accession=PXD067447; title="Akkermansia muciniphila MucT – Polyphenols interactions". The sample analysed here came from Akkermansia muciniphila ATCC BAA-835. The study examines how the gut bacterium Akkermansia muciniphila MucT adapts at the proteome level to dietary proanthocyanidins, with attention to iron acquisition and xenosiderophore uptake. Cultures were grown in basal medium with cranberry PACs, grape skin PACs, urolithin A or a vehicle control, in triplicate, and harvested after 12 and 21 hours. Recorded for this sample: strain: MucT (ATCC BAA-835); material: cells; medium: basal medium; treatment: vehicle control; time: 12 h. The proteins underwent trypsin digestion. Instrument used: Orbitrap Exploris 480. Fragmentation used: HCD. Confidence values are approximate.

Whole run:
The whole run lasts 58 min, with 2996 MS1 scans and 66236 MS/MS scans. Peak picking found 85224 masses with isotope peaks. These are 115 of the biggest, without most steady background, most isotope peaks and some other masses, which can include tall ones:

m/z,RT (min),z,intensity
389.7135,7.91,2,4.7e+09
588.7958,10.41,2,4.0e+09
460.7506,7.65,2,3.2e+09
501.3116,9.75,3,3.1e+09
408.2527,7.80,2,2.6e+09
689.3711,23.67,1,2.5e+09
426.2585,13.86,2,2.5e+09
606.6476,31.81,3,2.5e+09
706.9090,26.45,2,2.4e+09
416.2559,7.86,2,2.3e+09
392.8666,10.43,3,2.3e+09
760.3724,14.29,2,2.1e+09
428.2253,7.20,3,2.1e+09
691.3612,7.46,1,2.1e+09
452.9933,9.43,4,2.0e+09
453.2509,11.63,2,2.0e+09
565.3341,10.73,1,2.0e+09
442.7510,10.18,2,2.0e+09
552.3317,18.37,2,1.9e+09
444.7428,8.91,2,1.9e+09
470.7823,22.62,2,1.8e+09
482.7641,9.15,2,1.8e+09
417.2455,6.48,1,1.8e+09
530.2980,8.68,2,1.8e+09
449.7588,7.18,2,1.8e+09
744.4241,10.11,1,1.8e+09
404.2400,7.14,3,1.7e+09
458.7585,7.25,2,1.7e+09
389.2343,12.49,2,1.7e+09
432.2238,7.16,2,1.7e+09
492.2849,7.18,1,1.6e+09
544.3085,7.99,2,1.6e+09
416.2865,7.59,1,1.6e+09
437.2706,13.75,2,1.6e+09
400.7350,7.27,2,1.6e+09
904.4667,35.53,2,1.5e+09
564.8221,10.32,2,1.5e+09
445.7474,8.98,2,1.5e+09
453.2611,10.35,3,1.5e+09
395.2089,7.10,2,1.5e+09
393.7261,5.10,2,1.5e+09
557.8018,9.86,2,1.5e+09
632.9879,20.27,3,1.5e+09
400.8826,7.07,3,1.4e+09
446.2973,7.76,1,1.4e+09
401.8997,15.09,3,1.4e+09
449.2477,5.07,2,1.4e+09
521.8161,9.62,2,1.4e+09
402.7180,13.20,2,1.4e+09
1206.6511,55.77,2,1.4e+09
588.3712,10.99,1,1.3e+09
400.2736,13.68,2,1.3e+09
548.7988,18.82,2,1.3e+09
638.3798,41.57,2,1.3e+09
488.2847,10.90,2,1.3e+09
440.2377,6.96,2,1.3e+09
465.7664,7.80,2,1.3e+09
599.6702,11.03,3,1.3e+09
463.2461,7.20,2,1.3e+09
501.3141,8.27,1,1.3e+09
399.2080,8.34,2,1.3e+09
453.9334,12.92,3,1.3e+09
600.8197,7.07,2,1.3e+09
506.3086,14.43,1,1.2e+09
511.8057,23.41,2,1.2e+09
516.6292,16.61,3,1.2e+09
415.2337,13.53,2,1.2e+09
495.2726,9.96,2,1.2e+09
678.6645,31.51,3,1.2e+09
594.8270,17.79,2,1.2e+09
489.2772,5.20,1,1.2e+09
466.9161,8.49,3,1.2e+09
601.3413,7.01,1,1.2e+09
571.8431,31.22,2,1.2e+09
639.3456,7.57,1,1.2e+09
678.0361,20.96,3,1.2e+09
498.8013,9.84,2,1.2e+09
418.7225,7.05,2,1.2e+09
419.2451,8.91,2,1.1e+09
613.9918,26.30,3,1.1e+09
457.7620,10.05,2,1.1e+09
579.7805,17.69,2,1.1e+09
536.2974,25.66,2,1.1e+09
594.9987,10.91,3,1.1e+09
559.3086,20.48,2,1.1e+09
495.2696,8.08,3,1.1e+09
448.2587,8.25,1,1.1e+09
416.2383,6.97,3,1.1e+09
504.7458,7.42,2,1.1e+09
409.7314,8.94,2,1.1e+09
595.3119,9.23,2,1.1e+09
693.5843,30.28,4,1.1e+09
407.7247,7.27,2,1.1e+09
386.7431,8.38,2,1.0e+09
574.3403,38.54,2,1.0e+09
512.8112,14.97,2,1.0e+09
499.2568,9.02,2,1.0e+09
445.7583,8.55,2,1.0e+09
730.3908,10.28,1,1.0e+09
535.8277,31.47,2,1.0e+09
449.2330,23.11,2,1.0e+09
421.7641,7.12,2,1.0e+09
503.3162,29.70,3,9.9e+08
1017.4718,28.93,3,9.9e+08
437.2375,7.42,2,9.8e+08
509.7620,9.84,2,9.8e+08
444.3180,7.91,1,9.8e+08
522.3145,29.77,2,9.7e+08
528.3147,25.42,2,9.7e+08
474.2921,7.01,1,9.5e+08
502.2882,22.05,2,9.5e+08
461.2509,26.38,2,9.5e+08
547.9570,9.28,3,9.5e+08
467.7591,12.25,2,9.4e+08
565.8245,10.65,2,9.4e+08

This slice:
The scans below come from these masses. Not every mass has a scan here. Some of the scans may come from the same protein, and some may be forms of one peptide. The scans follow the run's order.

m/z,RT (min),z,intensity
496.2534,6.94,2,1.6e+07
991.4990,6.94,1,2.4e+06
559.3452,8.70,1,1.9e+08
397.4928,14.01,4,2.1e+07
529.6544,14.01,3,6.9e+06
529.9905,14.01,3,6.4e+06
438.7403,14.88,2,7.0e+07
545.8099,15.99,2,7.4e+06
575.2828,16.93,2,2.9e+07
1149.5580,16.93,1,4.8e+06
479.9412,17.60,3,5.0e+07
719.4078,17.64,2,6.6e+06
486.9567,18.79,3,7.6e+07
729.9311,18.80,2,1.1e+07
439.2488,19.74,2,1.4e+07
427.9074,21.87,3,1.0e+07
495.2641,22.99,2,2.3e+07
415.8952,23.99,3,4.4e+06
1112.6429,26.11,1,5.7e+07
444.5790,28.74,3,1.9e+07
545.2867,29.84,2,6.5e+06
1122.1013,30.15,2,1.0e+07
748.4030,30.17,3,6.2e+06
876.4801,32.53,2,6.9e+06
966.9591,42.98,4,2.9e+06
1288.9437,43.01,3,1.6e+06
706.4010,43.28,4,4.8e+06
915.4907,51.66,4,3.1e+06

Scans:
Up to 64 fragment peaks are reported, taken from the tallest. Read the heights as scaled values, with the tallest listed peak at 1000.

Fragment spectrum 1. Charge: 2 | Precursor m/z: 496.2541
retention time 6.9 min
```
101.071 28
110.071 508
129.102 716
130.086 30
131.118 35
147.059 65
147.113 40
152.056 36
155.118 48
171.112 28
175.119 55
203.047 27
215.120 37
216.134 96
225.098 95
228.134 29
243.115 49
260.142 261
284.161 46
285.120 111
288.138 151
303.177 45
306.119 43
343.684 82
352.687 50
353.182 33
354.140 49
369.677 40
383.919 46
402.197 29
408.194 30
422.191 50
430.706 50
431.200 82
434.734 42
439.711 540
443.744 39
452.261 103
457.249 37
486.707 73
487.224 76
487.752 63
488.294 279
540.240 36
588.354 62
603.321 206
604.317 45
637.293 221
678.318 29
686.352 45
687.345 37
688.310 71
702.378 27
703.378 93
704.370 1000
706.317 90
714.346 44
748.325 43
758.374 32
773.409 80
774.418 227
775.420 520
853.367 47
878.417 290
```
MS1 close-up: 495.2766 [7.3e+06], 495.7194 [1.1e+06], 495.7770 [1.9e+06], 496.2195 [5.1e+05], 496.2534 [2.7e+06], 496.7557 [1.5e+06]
Candidates, best first: {"LC(pam)TDGKQR": 0.90}
Assignments: {"immonium Q": 101.071, "y1": 175.119, "a2": 260.142, "b2": 288.138, "y2": 303.177, "y6-H2O++": 343.684, "y6++": 352.687, "TDGK internal": 402.197, "y7-H2O++": 430.706, "y7-NH3++": 431.200, "y7++": 439.711, "y4": 488.294, "y5": 603.321, "y6-H2O": 686.352, "y6-NH3": 687.345, "y6": 704.370, "y7": 878.417}

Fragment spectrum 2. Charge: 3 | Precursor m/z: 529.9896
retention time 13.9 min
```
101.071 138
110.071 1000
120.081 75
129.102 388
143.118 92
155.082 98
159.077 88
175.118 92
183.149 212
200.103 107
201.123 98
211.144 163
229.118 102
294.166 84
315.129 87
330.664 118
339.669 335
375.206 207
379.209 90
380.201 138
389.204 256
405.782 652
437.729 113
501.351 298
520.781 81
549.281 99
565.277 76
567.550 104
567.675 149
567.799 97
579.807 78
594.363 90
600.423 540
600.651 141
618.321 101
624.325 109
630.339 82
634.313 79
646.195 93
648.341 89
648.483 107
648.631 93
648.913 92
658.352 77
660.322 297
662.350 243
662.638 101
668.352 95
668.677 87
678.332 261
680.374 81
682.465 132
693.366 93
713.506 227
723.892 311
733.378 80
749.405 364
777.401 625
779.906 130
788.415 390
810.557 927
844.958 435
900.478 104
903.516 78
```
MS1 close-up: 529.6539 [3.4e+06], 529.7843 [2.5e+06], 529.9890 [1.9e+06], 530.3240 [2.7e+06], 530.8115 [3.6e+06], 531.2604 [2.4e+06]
Candidates, best first: {"HRPGETVPLVVVRK picked at isotope +1": 0.90}
Assignments: {"immonium H": 110.071, "y1-H2O": 129.102, "PG internal": 155.082, "PL-CO internal": 183.149, "TV internal": 201.123, "PL internal": 211.144, "b2": 294.166, "b6-H2O++": 330.664, "b6++": 339.669, "b7-H2O++": 380.201, "b7++": 389.204, "y7++": 405.782, "b8++": 437.729, "y4": 501.351, "y5": 600.423, "b6-H2O": 660.322, "b6": 678.332, "y6": 713.506, "a7": 749.405, "b7": 777.401, "y7": 810.557}

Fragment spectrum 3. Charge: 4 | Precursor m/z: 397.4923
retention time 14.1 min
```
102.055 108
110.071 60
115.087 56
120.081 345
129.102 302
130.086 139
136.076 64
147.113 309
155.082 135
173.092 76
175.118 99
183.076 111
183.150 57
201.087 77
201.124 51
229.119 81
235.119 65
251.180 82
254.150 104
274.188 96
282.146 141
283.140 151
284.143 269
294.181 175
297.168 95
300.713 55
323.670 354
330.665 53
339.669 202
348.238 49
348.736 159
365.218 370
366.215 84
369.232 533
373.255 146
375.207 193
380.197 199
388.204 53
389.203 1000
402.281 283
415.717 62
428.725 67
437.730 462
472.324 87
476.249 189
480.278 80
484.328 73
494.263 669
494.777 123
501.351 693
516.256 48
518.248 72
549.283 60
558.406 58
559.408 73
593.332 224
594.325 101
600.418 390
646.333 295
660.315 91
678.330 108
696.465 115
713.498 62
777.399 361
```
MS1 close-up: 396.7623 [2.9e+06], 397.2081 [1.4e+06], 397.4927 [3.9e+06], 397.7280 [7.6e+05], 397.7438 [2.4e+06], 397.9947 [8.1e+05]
Candidates, best first: {"HRPGETVPLVVVRK": 0.99}
Assignments: {"immonium E": 102.055, "immonium H": 110.071, "y1-H2O": 129.102, "y1-NH3": 130.086, "y1": 147.113, "PG internal": 155.082, "TV internal": 201.124, "y4++": 251.180, "y5++": 300.713, "b6-H2O++": 330.665, "b6++": 339.669, "b7-H2O++": 380.197, "b7++": 389.203, "y3": 402.281, "b8-H2O++": 428.725, "b8++": 437.730, "y4-NH3": 484.328, "y4": 501.351, "y5": 600.418, "b6-H2O": 660.315, "b6": 678.330, "y6": 713.498, "b7": 777.399}

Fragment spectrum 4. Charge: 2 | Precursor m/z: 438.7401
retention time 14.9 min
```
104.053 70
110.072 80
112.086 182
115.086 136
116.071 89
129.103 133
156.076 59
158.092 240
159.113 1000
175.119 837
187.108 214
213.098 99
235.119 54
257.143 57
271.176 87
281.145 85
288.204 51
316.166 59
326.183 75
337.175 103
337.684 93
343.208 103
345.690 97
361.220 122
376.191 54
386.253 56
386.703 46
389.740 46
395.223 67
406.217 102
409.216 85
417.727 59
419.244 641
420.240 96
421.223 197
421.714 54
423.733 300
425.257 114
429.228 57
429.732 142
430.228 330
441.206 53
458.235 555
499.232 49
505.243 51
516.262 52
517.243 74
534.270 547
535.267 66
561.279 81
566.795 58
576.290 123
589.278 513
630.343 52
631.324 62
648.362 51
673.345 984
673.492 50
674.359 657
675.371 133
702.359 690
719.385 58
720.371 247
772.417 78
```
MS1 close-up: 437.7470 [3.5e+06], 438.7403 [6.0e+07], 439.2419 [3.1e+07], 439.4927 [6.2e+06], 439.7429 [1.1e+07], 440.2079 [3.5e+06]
Candidates, best first: {"SVRDMLR": 0.99}
Assignments: {"immonium M": 104.053, "immonium R-NH3": 112.086, "y1-NH3": 158.092, "a2": 159.113, "y1": 175.119, "b2": 187.108, "y2-NH3": 271.176, "y2": 288.204, "b3-NH3": 326.183, "y5-NH3++": 337.175, "b3": 343.208, "y5++": 345.690, "y6++": 395.223, "y3": 419.244, "parent-H2O++": 429.732, "parent-NH3++": 430.228, "b4-NH3": 441.206, "b4": 458.235, "y4-H2O": 516.262, "y4-NH3": 517.243, "y4": 534.270, "a5": 561.279, "b5": 589.278, "y5-NH3": 673.345, "b6": 702.359, "y6-NH3": 772.417}

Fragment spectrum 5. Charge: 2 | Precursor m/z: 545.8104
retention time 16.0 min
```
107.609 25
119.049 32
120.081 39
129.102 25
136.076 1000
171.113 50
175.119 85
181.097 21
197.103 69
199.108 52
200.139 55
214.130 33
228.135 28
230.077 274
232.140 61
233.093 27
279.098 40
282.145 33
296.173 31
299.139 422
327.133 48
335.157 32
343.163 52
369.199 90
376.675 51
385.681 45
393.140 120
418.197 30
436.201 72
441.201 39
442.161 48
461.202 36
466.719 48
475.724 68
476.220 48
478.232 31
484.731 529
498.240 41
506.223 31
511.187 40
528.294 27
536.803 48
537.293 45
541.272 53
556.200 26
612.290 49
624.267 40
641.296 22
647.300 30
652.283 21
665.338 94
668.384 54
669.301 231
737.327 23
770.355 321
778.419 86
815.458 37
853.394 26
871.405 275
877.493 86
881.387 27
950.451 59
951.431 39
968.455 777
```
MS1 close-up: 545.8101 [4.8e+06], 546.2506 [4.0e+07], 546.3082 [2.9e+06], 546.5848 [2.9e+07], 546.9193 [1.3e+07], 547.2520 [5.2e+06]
Candidates, best first: {"GRVLGANFTR": 0.90}
Assignments: {"immonium F": 120.081, "y1": 175.119, "b2-NH3": 197.103, "b2": 214.130, "b3-NH3": 296.173, "parent-H2O++": 536.803, "parent-NH3++": 537.293, "y6": 665.338, "b7": 668.384, "y7": 778.419, "b8": 815.458, "y8": 877.493}
Looks chimeric with: YYDNLPTTGNEHGR (3+), giving y2 232.140, b2 327.133, y3 369.199, b3 442.161, y4 498.240, y5 612.290, y7 770.355, y8 871.405, y9 968.455

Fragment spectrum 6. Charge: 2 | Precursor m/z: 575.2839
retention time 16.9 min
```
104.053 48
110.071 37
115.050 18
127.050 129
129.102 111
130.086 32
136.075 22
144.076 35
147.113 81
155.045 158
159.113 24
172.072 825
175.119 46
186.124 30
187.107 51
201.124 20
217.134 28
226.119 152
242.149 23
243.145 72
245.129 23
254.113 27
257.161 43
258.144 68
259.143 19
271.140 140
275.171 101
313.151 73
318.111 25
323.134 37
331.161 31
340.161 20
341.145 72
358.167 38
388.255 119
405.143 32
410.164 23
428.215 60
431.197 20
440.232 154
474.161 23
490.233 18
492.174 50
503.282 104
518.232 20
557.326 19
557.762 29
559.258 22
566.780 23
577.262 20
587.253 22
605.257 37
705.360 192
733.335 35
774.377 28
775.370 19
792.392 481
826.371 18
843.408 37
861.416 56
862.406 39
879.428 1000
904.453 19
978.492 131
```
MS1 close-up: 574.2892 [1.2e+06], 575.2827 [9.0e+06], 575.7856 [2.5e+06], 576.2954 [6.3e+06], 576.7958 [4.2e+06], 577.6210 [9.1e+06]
Candidates, best first: {"GNVSSMADLQK": 0.99}
Assignments: {"immonium M": 104.053, "y1-H2O": 129.102, "y1-NH3": 130.086, "a2": 144.076, "y1": 147.113, "b2-NH3": 155.045, "VS-CO internal": 159.113, "b2": 172.072, "VS internal": 187.107, "LQ internal": 242.149, "a3": 243.145, "b3-NH3": 254.113, "y2-H2O": 257.161, "y2-NH3": 258.144, "b3": 271.140, "y2": 275.171, "MAD internal": 318.111, "b4-H2O": 340.161, "b4-NH3": 341.145, "y3": 388.255, "SMAD internal": 405.143, "ADLQ internal": 428.215, "MADL internal": 431.197, "y4": 503.282, "y6": 705.360, "y7-H2O": 774.377, "y7-NH3": 775.370, "y7": 792.392, "y8-H2O": 861.416, "y8": 879.428, "y9": 978.492}

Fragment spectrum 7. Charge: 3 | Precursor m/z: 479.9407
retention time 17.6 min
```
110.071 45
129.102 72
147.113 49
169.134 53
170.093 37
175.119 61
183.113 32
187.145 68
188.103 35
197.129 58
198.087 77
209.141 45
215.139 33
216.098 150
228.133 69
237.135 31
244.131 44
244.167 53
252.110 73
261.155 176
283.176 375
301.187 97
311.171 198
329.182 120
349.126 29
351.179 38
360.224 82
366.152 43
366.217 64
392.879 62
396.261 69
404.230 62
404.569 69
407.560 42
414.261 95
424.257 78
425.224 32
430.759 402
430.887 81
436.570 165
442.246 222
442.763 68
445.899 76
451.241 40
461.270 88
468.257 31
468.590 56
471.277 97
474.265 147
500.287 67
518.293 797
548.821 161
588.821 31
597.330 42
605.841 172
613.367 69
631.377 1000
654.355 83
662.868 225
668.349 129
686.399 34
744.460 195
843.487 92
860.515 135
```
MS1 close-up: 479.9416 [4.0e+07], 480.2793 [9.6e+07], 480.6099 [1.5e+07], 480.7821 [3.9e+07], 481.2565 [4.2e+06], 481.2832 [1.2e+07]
Candidates, best first: {"INNHVPVSVFRR": 0.90}
Assignments: {"immonium H": 110.071, "y1": 175.119, "b2": 228.133, "b6-H2O++": 329.182, "NHV internal": 351.179, "NNH internal": 366.152, "y9+++": 366.217, "y10+++": 404.230, "y7++": 430.759, "y11+++": 442.246, "y3-NH3": 461.270, "parent-NH3+++": 474.265, "y9++": 548.821, "y10-NH3++": 597.330, "y10++": 605.841, "y11-NH3++": 654.355, "y11++": 662.868, "PVSVFR internal": 686.399, "y7-NH3": 843.487, "y7": 860.515}

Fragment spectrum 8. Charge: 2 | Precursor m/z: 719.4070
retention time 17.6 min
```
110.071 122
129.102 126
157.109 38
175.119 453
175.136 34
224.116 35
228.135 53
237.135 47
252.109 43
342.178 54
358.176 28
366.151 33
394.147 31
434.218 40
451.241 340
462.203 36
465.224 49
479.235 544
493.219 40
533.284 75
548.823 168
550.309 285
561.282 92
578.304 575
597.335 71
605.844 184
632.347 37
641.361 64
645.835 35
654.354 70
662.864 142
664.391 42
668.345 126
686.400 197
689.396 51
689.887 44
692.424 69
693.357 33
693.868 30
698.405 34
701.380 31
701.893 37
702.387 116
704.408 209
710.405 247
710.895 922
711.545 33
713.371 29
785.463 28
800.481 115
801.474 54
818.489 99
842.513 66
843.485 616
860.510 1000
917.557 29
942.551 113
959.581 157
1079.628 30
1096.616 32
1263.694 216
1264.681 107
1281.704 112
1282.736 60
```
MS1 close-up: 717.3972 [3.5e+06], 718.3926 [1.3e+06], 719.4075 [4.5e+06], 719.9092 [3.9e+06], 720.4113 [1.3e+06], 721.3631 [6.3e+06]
Same neutral mass as scan 7, at another charge and at about the same time. Shared peaks include that scan's b2, y1, y7, y9++, y10++ and y11++.
Candidates, best first: {"INNHVPVSVFRR": 0.99}
Assignments: {"immonium H": 110.071, "y1-H2O": 157.109, "y1": 175.119, "NH-CO internal": 224.116, "b2": 228.135, "HV internal": 237.135, "NH internal": 252.109, "b3": 342.178, "NNH internal": 366.151, "a4": 451.241, "NNHV internal": 465.224, "b4": 479.235, "y9++": 548.823, "a5": 550.309, "b5-NH3": 561.282, "b5": 578.304, "y10-NH3++": 597.335, "y10++": 605.844, "b11++": 632.347, "y11-NH3++": 654.354, "y11++": 662.864, "y5": 664.391, "PVSVFR internal": 686.400, "parent-H2O++": 710.405, "parent-NH3++": 710.895, "y7-NH3": 843.485, "y7": 860.510, "y8-NH3": 942.551, "y8": 959.581, "b11": 1263.694}

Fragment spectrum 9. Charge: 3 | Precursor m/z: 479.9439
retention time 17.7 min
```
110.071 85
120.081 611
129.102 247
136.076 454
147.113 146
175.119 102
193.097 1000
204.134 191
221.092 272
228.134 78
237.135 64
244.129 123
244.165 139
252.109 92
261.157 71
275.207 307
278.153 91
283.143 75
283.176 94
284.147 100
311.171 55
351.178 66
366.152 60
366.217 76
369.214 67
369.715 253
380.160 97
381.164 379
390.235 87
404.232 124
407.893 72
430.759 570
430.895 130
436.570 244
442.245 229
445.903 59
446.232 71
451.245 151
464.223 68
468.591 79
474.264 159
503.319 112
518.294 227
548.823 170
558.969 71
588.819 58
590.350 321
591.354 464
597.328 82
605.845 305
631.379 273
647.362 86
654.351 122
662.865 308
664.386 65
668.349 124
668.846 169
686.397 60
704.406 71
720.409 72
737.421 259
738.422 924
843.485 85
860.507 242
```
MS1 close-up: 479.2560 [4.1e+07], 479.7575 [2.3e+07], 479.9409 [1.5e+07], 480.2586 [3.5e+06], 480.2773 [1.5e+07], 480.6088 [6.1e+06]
The same precursor as scan 7 and at about the same time. Shared peaks include scan 7's y7, y7++, y9++, y9+++, y10++, y10+++, y11++ and y11+++.
Candidates, best first: {"INNHVPVSVFRR": 0.90}
Assignments: {"immonium H": 110.071, "immonium F": 120.081, "y1": 175.119, "b2": 228.134, "NHV internal": 351.178, "NNH internal": 366.152, "y9+++": 366.217, "y10+++": 404.232, "y7++": 430.759, "y11+++": 442.245, "parent-NH3+++": 474.264, "y9++": 548.823, "y10-NH3++": 597.328, "y10++": 605.845, "y5-NH3": 647.362, "y11-NH3++": 654.351, "y11++": 662.865, "y5": 664.386, "PVSVFR internal": 686.397, "y7-NH3": 843.485, "y7": 860.507}
Looks chimeric with: GYFSIDKK (2+), giving y1 147.113, b2 221.092, y2 275.207, y3 390.235, y4 503.319, y5 590.350, y6 737.421

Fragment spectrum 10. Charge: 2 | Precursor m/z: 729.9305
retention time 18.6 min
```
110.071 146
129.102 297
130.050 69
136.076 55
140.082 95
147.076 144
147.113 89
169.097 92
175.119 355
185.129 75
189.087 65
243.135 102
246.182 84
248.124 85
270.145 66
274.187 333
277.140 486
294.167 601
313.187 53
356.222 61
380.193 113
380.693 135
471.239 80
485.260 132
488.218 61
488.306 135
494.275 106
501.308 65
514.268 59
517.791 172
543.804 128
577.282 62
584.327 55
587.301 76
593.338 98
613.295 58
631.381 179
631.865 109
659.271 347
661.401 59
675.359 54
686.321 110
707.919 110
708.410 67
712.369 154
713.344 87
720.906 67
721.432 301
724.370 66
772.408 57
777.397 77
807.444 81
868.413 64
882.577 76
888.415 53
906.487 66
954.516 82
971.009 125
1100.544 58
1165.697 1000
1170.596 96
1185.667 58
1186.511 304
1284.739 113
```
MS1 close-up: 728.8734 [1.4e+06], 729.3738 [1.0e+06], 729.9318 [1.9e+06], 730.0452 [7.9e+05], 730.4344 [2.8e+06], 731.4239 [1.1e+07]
Candidates, best first: {"HRPGETVPLVVVR": 0.99}
Assignments: {"immonium H": 110.071, "y1": 175.119, "y2": 274.187, "b2-NH3": 277.140, "b2": 294.167, "b7-H2O++": 380.193, "b7-NH3++": 380.693, "b9-H2O++": 485.260, "b9++": 494.275, "b10++": 543.804, "b5": 577.282, "b11-H2O++": 584.327, "b11++": 593.338, "y12++": 661.401, "b7": 777.397, "y8": 882.577, "y11": 1165.697, "b11": 1185.667, "b12": 1284.739}

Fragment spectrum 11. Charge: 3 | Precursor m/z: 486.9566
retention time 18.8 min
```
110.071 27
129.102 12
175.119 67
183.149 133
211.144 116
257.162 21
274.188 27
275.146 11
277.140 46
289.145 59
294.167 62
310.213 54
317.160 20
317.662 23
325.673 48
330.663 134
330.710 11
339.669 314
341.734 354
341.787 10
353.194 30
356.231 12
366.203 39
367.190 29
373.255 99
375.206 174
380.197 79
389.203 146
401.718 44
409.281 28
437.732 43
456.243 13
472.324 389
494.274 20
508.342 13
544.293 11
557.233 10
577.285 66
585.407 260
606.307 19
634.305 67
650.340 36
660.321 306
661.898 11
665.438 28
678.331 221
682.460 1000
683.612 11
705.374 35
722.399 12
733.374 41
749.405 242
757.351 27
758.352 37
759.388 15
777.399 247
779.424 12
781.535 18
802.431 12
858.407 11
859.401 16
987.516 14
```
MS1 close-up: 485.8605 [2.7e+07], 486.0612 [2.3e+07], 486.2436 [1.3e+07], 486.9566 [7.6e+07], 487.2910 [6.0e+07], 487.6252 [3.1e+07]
The same neutral mass as scan 10, at another charge and at about the same time. The peaks in common include scan 10's b2, b5, b7, b9++, y1 and y2.
Candidates, best first: {"HRPGETVPLVVVR": 0.99}
Assignments: {"immonium H": 110.071, "y1": 175.119, "PL-CO internal": 183.149, "PL internal": 211.144, "y2-NH3": 257.162, "y2": 274.188, "b2-NH3": 277.140, "b5++": 289.145, "b2": 294.167, "VPL internal": 310.213, "b6-H2O++": 330.663, "b6++": 339.669, "y6++": 341.734, "y3-NH3": 356.231, "y3": 373.255, "b7-H2O++": 380.197, "b7++": 389.203, "VPLV internal": 409.281, "b8++": 437.732, "y4": 472.324, "b9++": 494.274, "b5": 577.285, "y5": 585.407, "a6": 650.340, "b6-H2O": 660.321, "y6-NH3": 665.438, "b6": 678.331, "y6": 682.460, "a7": 749.405, "b7-H2O": 759.388, "b7": 777.399, "y7": 781.535}

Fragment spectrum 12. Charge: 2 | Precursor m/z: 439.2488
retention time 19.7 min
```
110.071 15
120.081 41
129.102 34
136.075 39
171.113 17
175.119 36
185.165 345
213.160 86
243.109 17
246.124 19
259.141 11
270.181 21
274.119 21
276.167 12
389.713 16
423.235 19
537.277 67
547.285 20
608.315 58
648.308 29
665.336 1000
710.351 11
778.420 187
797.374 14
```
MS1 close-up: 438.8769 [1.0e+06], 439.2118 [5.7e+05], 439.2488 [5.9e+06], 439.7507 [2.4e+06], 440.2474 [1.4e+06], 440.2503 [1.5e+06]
Against scan 5, the neutral mass is about 213.12 Da lighter. Recurring here: that scan's y1, y6 and y7.
Candidates, best first: {"VLGANFTR": 0.99}
Assignments: {"immonium F": 120.081, "LG internal": 171.113, "y1": 175.119, "a2": 185.165, "b2": 213.160, "GAN internal": 243.109, "y2-NH3": 259.141, "b3": 270.181, "y2": 276.167, "y7++": 389.713, "y3": 423.235, "y4": 537.277, "y5": 608.315, "y6-NH3": 648.308, "y6": 665.336, "y7": 778.420}

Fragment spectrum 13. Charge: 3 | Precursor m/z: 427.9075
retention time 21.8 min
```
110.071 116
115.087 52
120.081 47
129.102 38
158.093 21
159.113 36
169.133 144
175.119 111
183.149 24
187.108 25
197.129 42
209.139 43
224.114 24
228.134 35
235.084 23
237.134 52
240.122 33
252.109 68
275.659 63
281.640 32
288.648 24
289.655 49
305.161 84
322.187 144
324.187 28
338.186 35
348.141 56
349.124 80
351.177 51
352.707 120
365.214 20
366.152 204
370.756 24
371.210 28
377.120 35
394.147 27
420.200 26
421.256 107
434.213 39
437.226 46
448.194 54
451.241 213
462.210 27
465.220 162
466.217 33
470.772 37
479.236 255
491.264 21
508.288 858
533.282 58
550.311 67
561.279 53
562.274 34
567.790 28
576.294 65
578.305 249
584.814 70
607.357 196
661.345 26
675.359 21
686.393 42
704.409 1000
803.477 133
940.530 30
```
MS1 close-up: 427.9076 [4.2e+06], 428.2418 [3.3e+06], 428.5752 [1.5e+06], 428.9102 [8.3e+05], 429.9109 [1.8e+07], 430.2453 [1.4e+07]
Compared with scan 8, the neutral mass is about 156.10 Da lighter. Shared peaks include that scan's b2, b4, b5 and y1. Shifted by that mass, divided by the ion's charge: that scan's y5 to 508.288 (y4 here), y7 to 704.409 (y6 here), y8 to 803.477 (y7 here), y9++ to 470.772 (y8++ here), y11++ to 584.814 (y10++ here).
Candidates, best first: {"INNHVPVSVFR": 0.99}
Assignments: {"immonium H": 110.071, "immonium F": 120.081, "y1-NH3": 158.093, "VS-CO internal": 159.113, "VP-CO internal": 169.133, "y1": 175.119, "VS internal": 187.108, "VP internal": 197.129, "HV-CO internal": 209.139, "NH-CO internal": 224.114, "b2": 228.134, "HV internal": 237.134, "b4++": 240.122, "NH internal": 252.109, "b5++": 289.655, "y2-NH3": 305.161, "y2": 322.187, "NHV internal": 351.177, "y6++": 352.707, "NNH internal": 366.152, "y3": 421.256, "a4": 451.241, "b4-NH3": 462.210, "NNHV internal": 465.220, "y8++": 470.772, "b4": 479.236, "y4-NH3": 491.264, "y4": 508.288, "a5": 550.311, "b5-NH3": 561.279, "b5": 578.305, "y10++": 584.814, "y5": 607.357, "b6": 675.359, "y6-H2O": 686.393, "y6": 704.409, "y7": 803.477, "y8": 940.530}

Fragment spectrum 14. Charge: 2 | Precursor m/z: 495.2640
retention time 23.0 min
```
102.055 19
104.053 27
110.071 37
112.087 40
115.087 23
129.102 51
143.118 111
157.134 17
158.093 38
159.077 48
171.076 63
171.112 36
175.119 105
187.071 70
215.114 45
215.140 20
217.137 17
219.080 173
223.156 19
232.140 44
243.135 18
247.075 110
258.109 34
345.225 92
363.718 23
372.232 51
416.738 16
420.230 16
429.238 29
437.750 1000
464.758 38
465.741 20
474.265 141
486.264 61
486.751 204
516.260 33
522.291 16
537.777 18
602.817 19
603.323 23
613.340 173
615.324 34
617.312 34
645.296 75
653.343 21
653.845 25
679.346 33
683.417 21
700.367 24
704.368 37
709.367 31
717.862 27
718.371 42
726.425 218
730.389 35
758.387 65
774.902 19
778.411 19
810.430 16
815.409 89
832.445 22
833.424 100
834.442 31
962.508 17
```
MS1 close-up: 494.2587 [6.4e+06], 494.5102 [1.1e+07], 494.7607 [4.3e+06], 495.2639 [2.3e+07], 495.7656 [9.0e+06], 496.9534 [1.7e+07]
Candidates, best first: {"DMLRELGR": 0.99}
Assignments: {"immonium E": 102.055, "immonium M": 104.053, "immonium R-NH3": 112.087, "LG-CO internal": 143.118, "y1-NH3": 158.093, "LG internal": 171.112, "y1": 175.119, "y2-NH3": 215.114, "EL-CO internal": 215.140, "a2": 219.080, "y2": 232.140, "EL internal": 243.135, "b2": 247.075, "y3": 345.225, "y6-NH3++": 363.718, "y6++": 372.232, "y7-NH3++": 429.238, "y7++": 437.750, "y4": 474.265, "parent-NH3++": 486.751, "b4": 516.260, "y5-NH3": 613.340, "a5": 617.312, "b5": 645.296, "y6-NH3": 726.425, "a6": 730.389, "b6": 758.387, "b7": 815.409}

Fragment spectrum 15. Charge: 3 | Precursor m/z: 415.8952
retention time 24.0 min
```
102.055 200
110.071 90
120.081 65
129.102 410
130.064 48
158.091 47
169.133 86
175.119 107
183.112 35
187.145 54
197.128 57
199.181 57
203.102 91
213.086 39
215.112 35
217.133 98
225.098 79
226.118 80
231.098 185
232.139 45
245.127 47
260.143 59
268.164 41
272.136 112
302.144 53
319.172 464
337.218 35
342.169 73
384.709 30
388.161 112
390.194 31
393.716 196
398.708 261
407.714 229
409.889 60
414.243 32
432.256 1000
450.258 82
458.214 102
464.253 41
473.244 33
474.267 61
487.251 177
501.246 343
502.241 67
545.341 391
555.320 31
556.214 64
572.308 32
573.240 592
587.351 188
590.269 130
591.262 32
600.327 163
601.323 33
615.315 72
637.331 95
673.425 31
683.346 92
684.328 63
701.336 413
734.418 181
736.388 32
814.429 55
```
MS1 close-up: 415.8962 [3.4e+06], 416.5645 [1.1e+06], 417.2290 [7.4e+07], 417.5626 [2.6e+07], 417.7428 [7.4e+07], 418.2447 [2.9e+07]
Candidates, best first: {"RDWDKLLSGR": 0.99}
Assignments: {"y1-NH3": 158.091, "y1": 175.119, "y2-NH3": 215.112, "y2": 232.139, "b2": 272.136, "y3-NH3": 302.144, "y3": 319.172, "y6++": 337.218, "b5-H2O++": 342.169, "b6-H2O++": 398.708, "b6++": 407.714, "parent-H2O+++": 409.889, "y4-H2O": 414.243, "y4": 432.256, "b3": 458.214, "b7++": 464.253, "y5": 545.341, "b4-NH3": 556.214, "b4": 573.240, "b5": 701.336, "b6": 814.429}

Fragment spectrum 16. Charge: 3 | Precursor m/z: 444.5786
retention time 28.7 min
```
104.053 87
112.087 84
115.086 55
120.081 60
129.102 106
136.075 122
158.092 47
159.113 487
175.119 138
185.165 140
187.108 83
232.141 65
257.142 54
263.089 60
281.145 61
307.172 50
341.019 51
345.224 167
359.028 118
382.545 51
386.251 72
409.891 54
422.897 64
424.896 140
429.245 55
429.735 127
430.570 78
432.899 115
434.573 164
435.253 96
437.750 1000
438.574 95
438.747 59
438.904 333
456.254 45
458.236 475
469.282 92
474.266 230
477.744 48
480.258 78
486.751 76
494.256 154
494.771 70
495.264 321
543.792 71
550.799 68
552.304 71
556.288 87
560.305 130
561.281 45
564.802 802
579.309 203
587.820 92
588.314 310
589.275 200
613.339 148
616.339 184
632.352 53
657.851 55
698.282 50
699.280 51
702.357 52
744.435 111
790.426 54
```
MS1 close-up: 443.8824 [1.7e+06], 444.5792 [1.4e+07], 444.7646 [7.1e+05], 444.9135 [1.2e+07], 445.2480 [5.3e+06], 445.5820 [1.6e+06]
Against scan 14, the neutral mass is about 342.20 Da heavier. Shared peaks include scan 14's y1, y2, y3, y4 and y7++. Moved by the same mass: scan 14's b2 to 589.275 (b5 here).
Candidates, best first: {"SVRDMLRELGR": 0.99}
Assignments: {"immonium M": 104.053, "immonium R-NH3": 112.087, "y1-NH3": 158.092, "a2": 159.113, "y1": 175.119, "b2": 187.108, "y2": 232.141, "y5-NH3++": 307.172, "y3": 345.224, "y9+++": 382.545, "b7++": 429.735, "y7++": 437.750, "parent-H2O+++": 438.574, "parent-NH3+++": 438.904, "y4-H2O": 456.254, "b4": 458.236, "y4": 474.266, "y8-NH3++": 486.751, "b8++": 494.256, "y8++": 495.264, "b9++": 550.799, "a5": 561.281, "y9-NH3++": 564.802, "b10++": 579.309, "b5": 589.275, "y5-NH3": 613.339, "b6": 702.357}

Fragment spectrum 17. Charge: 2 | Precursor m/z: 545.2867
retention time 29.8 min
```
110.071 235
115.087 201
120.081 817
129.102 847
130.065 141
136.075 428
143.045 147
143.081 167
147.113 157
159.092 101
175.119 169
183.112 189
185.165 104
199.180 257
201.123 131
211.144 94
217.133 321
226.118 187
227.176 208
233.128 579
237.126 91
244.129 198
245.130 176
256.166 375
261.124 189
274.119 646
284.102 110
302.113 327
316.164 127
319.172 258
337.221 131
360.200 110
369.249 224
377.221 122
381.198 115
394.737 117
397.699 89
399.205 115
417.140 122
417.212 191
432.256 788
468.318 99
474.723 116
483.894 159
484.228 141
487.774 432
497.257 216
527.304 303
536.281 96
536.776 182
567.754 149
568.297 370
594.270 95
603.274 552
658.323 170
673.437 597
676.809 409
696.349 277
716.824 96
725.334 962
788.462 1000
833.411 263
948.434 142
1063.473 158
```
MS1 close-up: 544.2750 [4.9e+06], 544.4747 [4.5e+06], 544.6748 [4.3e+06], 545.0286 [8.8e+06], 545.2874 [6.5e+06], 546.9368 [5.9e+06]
Against scan 15, this peptide measures about 156.10 Da lighter. The peaks in common include that scan's y1, y3, y4 and y6++. Moved by the same mass: that scan's b3 to 302.113 (b2 here), b4 to 417.140 (b3 here), b6 to 658.323 (b5 here).
Candidates, best first: {"DWDKLLSGR": 0.99}
Assignments: {"immonium W": 159.092, "y1": 175.119, "a2": 274.119, "b2-H2O": 284.102, "b2": 302.113, "y3": 319.172, "y6++": 337.221, "y7++": 394.737, "b3": 417.140, "y4": 432.256, "y8++": 487.774, "parent-H2O++": 536.281, "parent-NH3++": 536.776, "b5": 658.323, "y6": 673.437, "y7": 788.462}
Looks chimeric with: AALLVPYPFAADDHQAHNAR (4+), giving b2 143.081, b3 256.166, y3 360.200, b4 369.249, b5 468.318, y4 497.257, y5 568.297, y6 696.349, y7 833.411, y8 948.434, y9 1063.473

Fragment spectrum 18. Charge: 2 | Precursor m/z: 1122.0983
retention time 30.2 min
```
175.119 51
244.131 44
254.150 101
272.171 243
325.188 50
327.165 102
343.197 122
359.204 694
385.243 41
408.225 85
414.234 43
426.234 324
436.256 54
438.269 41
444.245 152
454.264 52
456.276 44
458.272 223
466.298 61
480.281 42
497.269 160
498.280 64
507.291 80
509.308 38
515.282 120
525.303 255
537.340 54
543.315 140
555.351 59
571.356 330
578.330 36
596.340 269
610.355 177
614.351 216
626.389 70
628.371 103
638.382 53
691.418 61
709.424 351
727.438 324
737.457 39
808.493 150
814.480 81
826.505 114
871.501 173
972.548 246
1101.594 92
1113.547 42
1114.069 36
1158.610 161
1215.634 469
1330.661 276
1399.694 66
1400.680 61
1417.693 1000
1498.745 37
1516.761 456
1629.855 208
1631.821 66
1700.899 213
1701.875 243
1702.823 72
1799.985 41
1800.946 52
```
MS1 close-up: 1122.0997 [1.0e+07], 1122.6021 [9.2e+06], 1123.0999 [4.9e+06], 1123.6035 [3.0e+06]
Candidates, best first: {"VTAATVALVSDGGETGSGVIVSPR": 0.99}
Assignments: {"y1": 175.119, "TAA internal": 244.131, "b3-H2O": 254.150, "y2": 272.171, "b4-H2O": 325.188, "b4": 343.197, "y3": 359.204, "TVAL internal": 385.243, "b5-H2O": 426.234, "b5": 444.245, "y4": 458.272, "b6-H2O": 525.303, "b6": 543.315, "y5": 571.356, "b7-H2O": 596.340, "b7": 614.351, "b8-H2O": 709.424, "b8": 727.438, "b9-H2O": 808.493, "y8": 814.480, "b9": 826.505, "y9": 871.501, "y10": 972.548, "y11": 1101.594, "y12": 1158.610, "y13": 1215.634, "y14": 1330.661, "y15-H2O": 1399.694, "y15-NH3": 1400.680, "y15": 1417.693, "b17-H2O": 1498.745, "b17": 1516.761, "y17": 1629.855, "y18": 1700.899}

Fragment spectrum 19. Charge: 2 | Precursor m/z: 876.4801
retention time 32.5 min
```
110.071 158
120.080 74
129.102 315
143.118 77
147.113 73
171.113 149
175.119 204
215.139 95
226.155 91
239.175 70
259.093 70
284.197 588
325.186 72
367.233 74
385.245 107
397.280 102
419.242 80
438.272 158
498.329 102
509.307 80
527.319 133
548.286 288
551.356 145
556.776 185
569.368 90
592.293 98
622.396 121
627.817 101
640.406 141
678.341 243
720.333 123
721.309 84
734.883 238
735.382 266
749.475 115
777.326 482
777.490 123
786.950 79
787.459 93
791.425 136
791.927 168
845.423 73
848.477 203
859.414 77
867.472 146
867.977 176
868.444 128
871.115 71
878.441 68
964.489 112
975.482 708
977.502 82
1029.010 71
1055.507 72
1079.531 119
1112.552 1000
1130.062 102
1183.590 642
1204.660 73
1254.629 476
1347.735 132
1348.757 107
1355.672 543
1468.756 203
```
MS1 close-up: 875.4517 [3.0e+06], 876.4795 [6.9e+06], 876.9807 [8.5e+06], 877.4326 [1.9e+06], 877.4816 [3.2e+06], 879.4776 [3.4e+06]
Candidates, best first: {"GLILTAAHVVGGDEIMR": 0.99}
Assignments: {"immonium H": 110.071, "a2": 143.118, "b2": 171.113, "y1": 175.119, "LT internal": 215.139, "b3": 284.197, "b4": 397.280, "y3": 419.242, "b5": 498.329, "y4": 548.286, "b6-H2O": 551.356, "y10++": 556.776, "b6": 569.368, "y11++": 592.293, "b7-H2O": 622.396, "y12++": 627.817, "b7": 640.406, "y13++": 678.341, "y6": 720.333, "y14++": 734.883, "y14++ M+1": 735.382, "y15++": 791.425, "y15++ M+1": 791.927, "parent-H2O++": 867.472, "parent-H2O++ M+1": 867.977, "y10": 1112.552, "y11": 1183.590, "b13": 1204.660, "y12": 1254.629, "y13": 1355.672, "y14": 1468.756}

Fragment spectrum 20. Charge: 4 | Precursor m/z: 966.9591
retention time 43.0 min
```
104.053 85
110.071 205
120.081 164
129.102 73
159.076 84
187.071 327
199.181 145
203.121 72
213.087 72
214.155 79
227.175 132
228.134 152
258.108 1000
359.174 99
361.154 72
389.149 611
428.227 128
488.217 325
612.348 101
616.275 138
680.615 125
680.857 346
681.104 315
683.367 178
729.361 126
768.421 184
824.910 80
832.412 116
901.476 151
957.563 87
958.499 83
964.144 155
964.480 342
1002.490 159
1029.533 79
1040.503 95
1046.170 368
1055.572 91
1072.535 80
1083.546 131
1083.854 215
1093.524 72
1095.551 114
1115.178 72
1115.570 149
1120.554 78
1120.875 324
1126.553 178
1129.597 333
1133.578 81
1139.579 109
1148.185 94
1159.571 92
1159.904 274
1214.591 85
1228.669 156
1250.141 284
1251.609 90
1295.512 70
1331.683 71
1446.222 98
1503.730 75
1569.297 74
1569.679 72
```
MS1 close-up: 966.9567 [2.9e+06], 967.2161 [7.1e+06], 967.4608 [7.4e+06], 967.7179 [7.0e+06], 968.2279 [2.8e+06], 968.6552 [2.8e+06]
Candidates, best first: {"DAAMVQIMDGGNYPHVELGESDGLHVGDFVVALGHSK": 0.90}
Assignments: {"immonium M": 104.053, "immonium H": 110.071, "immonium F": 120.081, "y1-H2O": 129.102, "a2": 159.076, "b2": 187.071, "VQ internal": 228.134, "b3": 258.108, "MVQ internal": 359.174, "a4": 361.154, "b4": 389.149, "y4": 428.227, "b5": 488.217, "y6": 612.348, "b6": 616.275, "y13++": 683.367, "b7": 729.361, "y15++": 768.421, "y9": 957.563, "y28+++": 964.144, "y28+++ M+1": 964.480, "y29+++": 1002.490, "y30+++": 1046.170, "y21++": 1083.546, "y31+++": 1083.854, "y32+++": 1126.553, "y11": 1129.597, "y33+++": 1159.571, "y33+++ M+1": 1159.904, "y12": 1228.669, "y24++": 1250.141, "y25++": 1331.683}

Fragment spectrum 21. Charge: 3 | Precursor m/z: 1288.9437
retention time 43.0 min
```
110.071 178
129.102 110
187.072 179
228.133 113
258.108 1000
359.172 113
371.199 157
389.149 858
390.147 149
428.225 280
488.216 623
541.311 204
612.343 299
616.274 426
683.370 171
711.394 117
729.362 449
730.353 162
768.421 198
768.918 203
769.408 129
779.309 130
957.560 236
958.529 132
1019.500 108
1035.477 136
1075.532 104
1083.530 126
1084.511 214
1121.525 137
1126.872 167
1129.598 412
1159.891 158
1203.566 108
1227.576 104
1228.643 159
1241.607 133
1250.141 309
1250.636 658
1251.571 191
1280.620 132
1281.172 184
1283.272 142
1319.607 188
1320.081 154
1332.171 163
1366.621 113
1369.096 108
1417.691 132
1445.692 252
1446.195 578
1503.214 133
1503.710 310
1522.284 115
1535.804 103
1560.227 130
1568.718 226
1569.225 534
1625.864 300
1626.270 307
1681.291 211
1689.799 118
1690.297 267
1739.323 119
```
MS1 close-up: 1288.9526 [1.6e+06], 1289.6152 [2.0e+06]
The same neutral mass as scan 20, in a different charge state and at about the same time. Recurring here: that scan's y4, y6, y9, y11, y13++, y15++, y21++ and y24++.
Candidates, best first: {"DAAMVQIMDGGNYPHVELGESDGLHVGDFVVALGHSK": 0.90}
Assignments: {"immonium H": 110.071, "y1-H2O": 129.102, "b2": 187.072, "VQ internal": 228.133, "b3": 258.108, "MVQ internal": 359.172, "y3": 371.199, "b4": 389.149, "y4": 428.225, "b5": 488.216, "y5": 541.311, "y6": 612.343, "b6": 616.274, "y13++": 683.370, "b7": 729.362, "y15++": 768.421, "y15++ M+1": 768.918, "y9": 957.560, "y21++": 1083.530, "y11": 1129.598, "y24-NH3++": 1241.607, "y24++": 1250.141, "y24++ M+1": 1250.636, "parent-NH3+++": 1283.272, "y28++": 1445.692, "y28++ M+1": 1446.195, "y29++": 1503.214, "y29++ M+1": 1503.710, "y15": 1535.804, "y30-NH3++": 1560.227, "y30++": 1568.718, "b30-NH3++": 1569.225, "b34-NH3++": 1739.323}

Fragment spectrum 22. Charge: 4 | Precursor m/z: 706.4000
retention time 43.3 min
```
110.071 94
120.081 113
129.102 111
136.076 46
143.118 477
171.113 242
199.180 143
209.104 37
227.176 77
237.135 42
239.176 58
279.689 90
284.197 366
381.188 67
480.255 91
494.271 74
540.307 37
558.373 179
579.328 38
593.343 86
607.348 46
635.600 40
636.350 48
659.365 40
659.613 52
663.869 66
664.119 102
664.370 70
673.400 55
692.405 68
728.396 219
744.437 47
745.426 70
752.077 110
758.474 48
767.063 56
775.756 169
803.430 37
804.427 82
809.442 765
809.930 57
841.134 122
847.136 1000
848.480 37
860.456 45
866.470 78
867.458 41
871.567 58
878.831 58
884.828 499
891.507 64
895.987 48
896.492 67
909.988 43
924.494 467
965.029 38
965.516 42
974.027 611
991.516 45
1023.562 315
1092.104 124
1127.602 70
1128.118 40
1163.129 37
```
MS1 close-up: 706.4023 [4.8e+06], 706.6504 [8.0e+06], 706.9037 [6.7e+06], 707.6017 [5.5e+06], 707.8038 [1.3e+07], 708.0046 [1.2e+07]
Compared with scan 19, this peptide measures about 1070.63 Da heavier. Shared peaks include that scan's b2 and b3. Shifted by that mass, divided by the ion's charge: scan 19's y11++ to 1127.602 (y21++ here), y12++ to 1163.129 (y22++ here).
Candidates, best first: {"GLILTAAHVVGGDEIMRVVFADGRVVK": 0.99}
Assignments: {"immonium H": 110.071, "immonium F": 120.081, "y1-H2O": 129.102, "a2": 143.118, "b2": 171.113, "LI-CO internal": 199.180, "AH internal": 209.104, "LI internal": 227.176, "HV internal": 237.135, "y5++": 279.689, "b3": 284.197, "TAAH internal": 381.188, "y14+++": 540.307, "y5": 558.373, "y24++++": 635.600, "y25++++": 663.869, "y25++++ M+1": 664.119, "y25++++ M+2": 664.370, "y6": 673.400, "y20+++": 728.396, "y7": 744.437, "y21+++": 752.077, "y22+++": 775.756, "y23+++": 809.442, "y24+++": 847.136, "y25+++": 884.828, "y8": 891.507, "y16++": 895.987, "y16++ M+1": 896.492, "y17++": 924.494, "y18-H2O++": 965.029, "y18-NH3++": 965.516, "y18++": 974.027, "y19++": 1023.562, "y21++": 1127.602, "y22++": 1163.129}

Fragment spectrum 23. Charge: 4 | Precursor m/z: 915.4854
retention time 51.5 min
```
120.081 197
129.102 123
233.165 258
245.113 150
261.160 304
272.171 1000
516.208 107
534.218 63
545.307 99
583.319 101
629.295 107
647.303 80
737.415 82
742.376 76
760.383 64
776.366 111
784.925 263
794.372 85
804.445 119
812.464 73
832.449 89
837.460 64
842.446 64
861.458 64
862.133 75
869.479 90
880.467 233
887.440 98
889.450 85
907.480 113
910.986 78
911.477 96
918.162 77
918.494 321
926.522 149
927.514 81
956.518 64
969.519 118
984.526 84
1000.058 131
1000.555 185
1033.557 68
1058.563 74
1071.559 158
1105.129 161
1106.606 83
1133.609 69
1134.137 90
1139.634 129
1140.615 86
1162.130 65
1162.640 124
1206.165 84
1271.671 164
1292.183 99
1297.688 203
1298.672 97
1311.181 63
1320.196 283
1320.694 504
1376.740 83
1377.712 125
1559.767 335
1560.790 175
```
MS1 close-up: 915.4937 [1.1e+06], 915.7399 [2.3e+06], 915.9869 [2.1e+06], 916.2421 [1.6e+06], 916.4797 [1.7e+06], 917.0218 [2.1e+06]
Candidates, best first: {"FLISECTLIGGDSGGPLFDLSGKLVGIHSSIGPMLK": 0.90}
Assignments: {"immonium F": 120.081, "y1-H2O": 129.102, "a2": 233.165, "b2": 261.160, "y5": 545.307, "b7-H2O": 776.366, "b7": 794.372, "y16++": 812.464, "y8": 832.449, "y25+++": 842.446, "y26+++": 861.458, "y27+++": 880.467, "b8-H2O": 889.450, "parent-H2O++++": 910.986, "y28+++": 918.162, "y18++": 926.522, "y9": 969.519, "y19++": 1000.058, "y19++ M+1": 1000.555, "y21++": 1105.129, "y34+++": 1133.609, "y11": 1139.634, "y23++": 1162.130, "y23++ M+1": 1162.640, "y27-H2O++": 1311.181, "y27++": 1320.196, "y27++ M+1": 1320.694, "y28++": 1376.740}

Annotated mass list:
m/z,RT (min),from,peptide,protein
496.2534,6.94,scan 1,LC(pam)TDGKQR,Peptidase S1 and S6 chymotrypsin/Hap (B2ULX6)
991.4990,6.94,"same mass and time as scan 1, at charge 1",LC(pam)TDGKQR,Peptidase S1 and S6 chymotrypsin/Hap (B2ULX6)
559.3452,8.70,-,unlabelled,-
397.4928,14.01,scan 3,HRPGETVPLVVVRK,Peptidase S1 and S6 chymotrypsin/Hap (B2ULX6)
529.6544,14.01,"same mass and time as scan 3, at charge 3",HRPGETVPLVVVRK,Peptidase S1 and S6 chymotrypsin/Hap (B2ULX6)
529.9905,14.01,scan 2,HRPGETVPLVVVRK picked at isotope +1,Peptidase S1 and S6 chymotrypsin/Hap (B2ULX6)
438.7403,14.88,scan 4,SVRDMLR,Peptidase S1 and S6 chymotrypsin/Hap (B2ULX6)
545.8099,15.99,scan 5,GRVLGANFTR,Peptidase S1 and S6 chymotrypsin/Hap (B2ULX6)
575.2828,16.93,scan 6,GNVSSMADLQK,Peptidase S1 and S6 chymotrypsin/Hap (B2ULX6)
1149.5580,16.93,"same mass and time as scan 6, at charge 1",GNVSSMADLQK,Peptidase S1 and S6 chymotrypsin/Hap (B2ULX6)
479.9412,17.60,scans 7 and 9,INNHVPVSVFRR,Peptidase S1 and S6 chymotrypsin/Hap (B2ULX6)
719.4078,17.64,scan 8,INNHVPVSVFRR,Peptidase S1 and S6 chymotrypsin/Hap (B2ULX6)
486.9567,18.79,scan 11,HRPGETVPLVVVR,Peptidase S1 and S6 chymotrypsin/Hap (B2ULX6)
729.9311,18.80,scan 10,HRPGETVPLVVVR,Peptidase S1 and S6 chymotrypsin/Hap (B2ULX6)
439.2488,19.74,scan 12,VLGANFTR,Peptidase S1 and S6 chymotrypsin/Hap (B2ULX6)
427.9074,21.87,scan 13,INNHVPVSVFR,Peptidase S1 and S6 chymotrypsin/Hap (B2ULX6)
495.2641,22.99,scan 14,DMLRELGR,Peptidase S1 and S6 chymotrypsin/Hap (B2ULX6)
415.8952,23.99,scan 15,RDWDKLLSGR,Peptidase S1 and S6 chymotrypsin/Hap (B2ULX6)
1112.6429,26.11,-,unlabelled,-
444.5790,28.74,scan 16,SVRDMLRELGR,Peptidase S1 and S6 chymotrypsin/Hap (B2ULX6)
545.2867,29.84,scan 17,DWDKLLSGR,Peptidase S1 and S6 chymotrypsin/Hap (B2ULX6)
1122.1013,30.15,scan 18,VTAATVALVSDGGETGSGVIVSPR,Peptidase S1 and S6 chymotrypsin/Hap (B2ULX6)
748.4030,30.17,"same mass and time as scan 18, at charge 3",VTAATVALVSDGGETGSGVIVSPR,Peptidase S1 and S6 chymotrypsin/Hap (B2ULX6)
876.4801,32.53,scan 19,GLILTAAHVVGGDEIMR,Peptidase S1 and S6 chymotrypsin/Hap (B2ULX6)
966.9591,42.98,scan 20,DAAMVQIMDGGNYPHVELGESDGLHVGDFVVALGHSK,Peptidase S1 and S6 chymotrypsin/Hap (B2ULX6)
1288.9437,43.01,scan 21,DAAMVQIMDGGNYPHVELGESDGLHVGDFVVALGHSK,Peptidase S1 and S6 chymotrypsin/Hap (B2ULX6)
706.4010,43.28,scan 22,GLILTAAHVVGGDEIMRVVFADGRVVK,Peptidase S1 and S6 chymotrypsin/Hap (B2ULX6)
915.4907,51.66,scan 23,FLISECTLIGGDSGGPLFDLSGKLVGIHSSIGPMLK,Peptidase S1 and S6 chymotrypsin/Hap (B2ULX6)

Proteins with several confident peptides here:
- Scans 1, 2, 3, 4, 5, 6, 7, 8, 9, 10, 11, 12, 13, 14, 15, 16, 17, 18, 19, 20, 21, 22 and 23: 18 peptides of Peptidase S1 and S6 chymotrypsin/Hap (Amuc_0176, B2ULX6). These scans cover residues 24-34, 43-140, 155-219 and 282-306 of its 334 residues.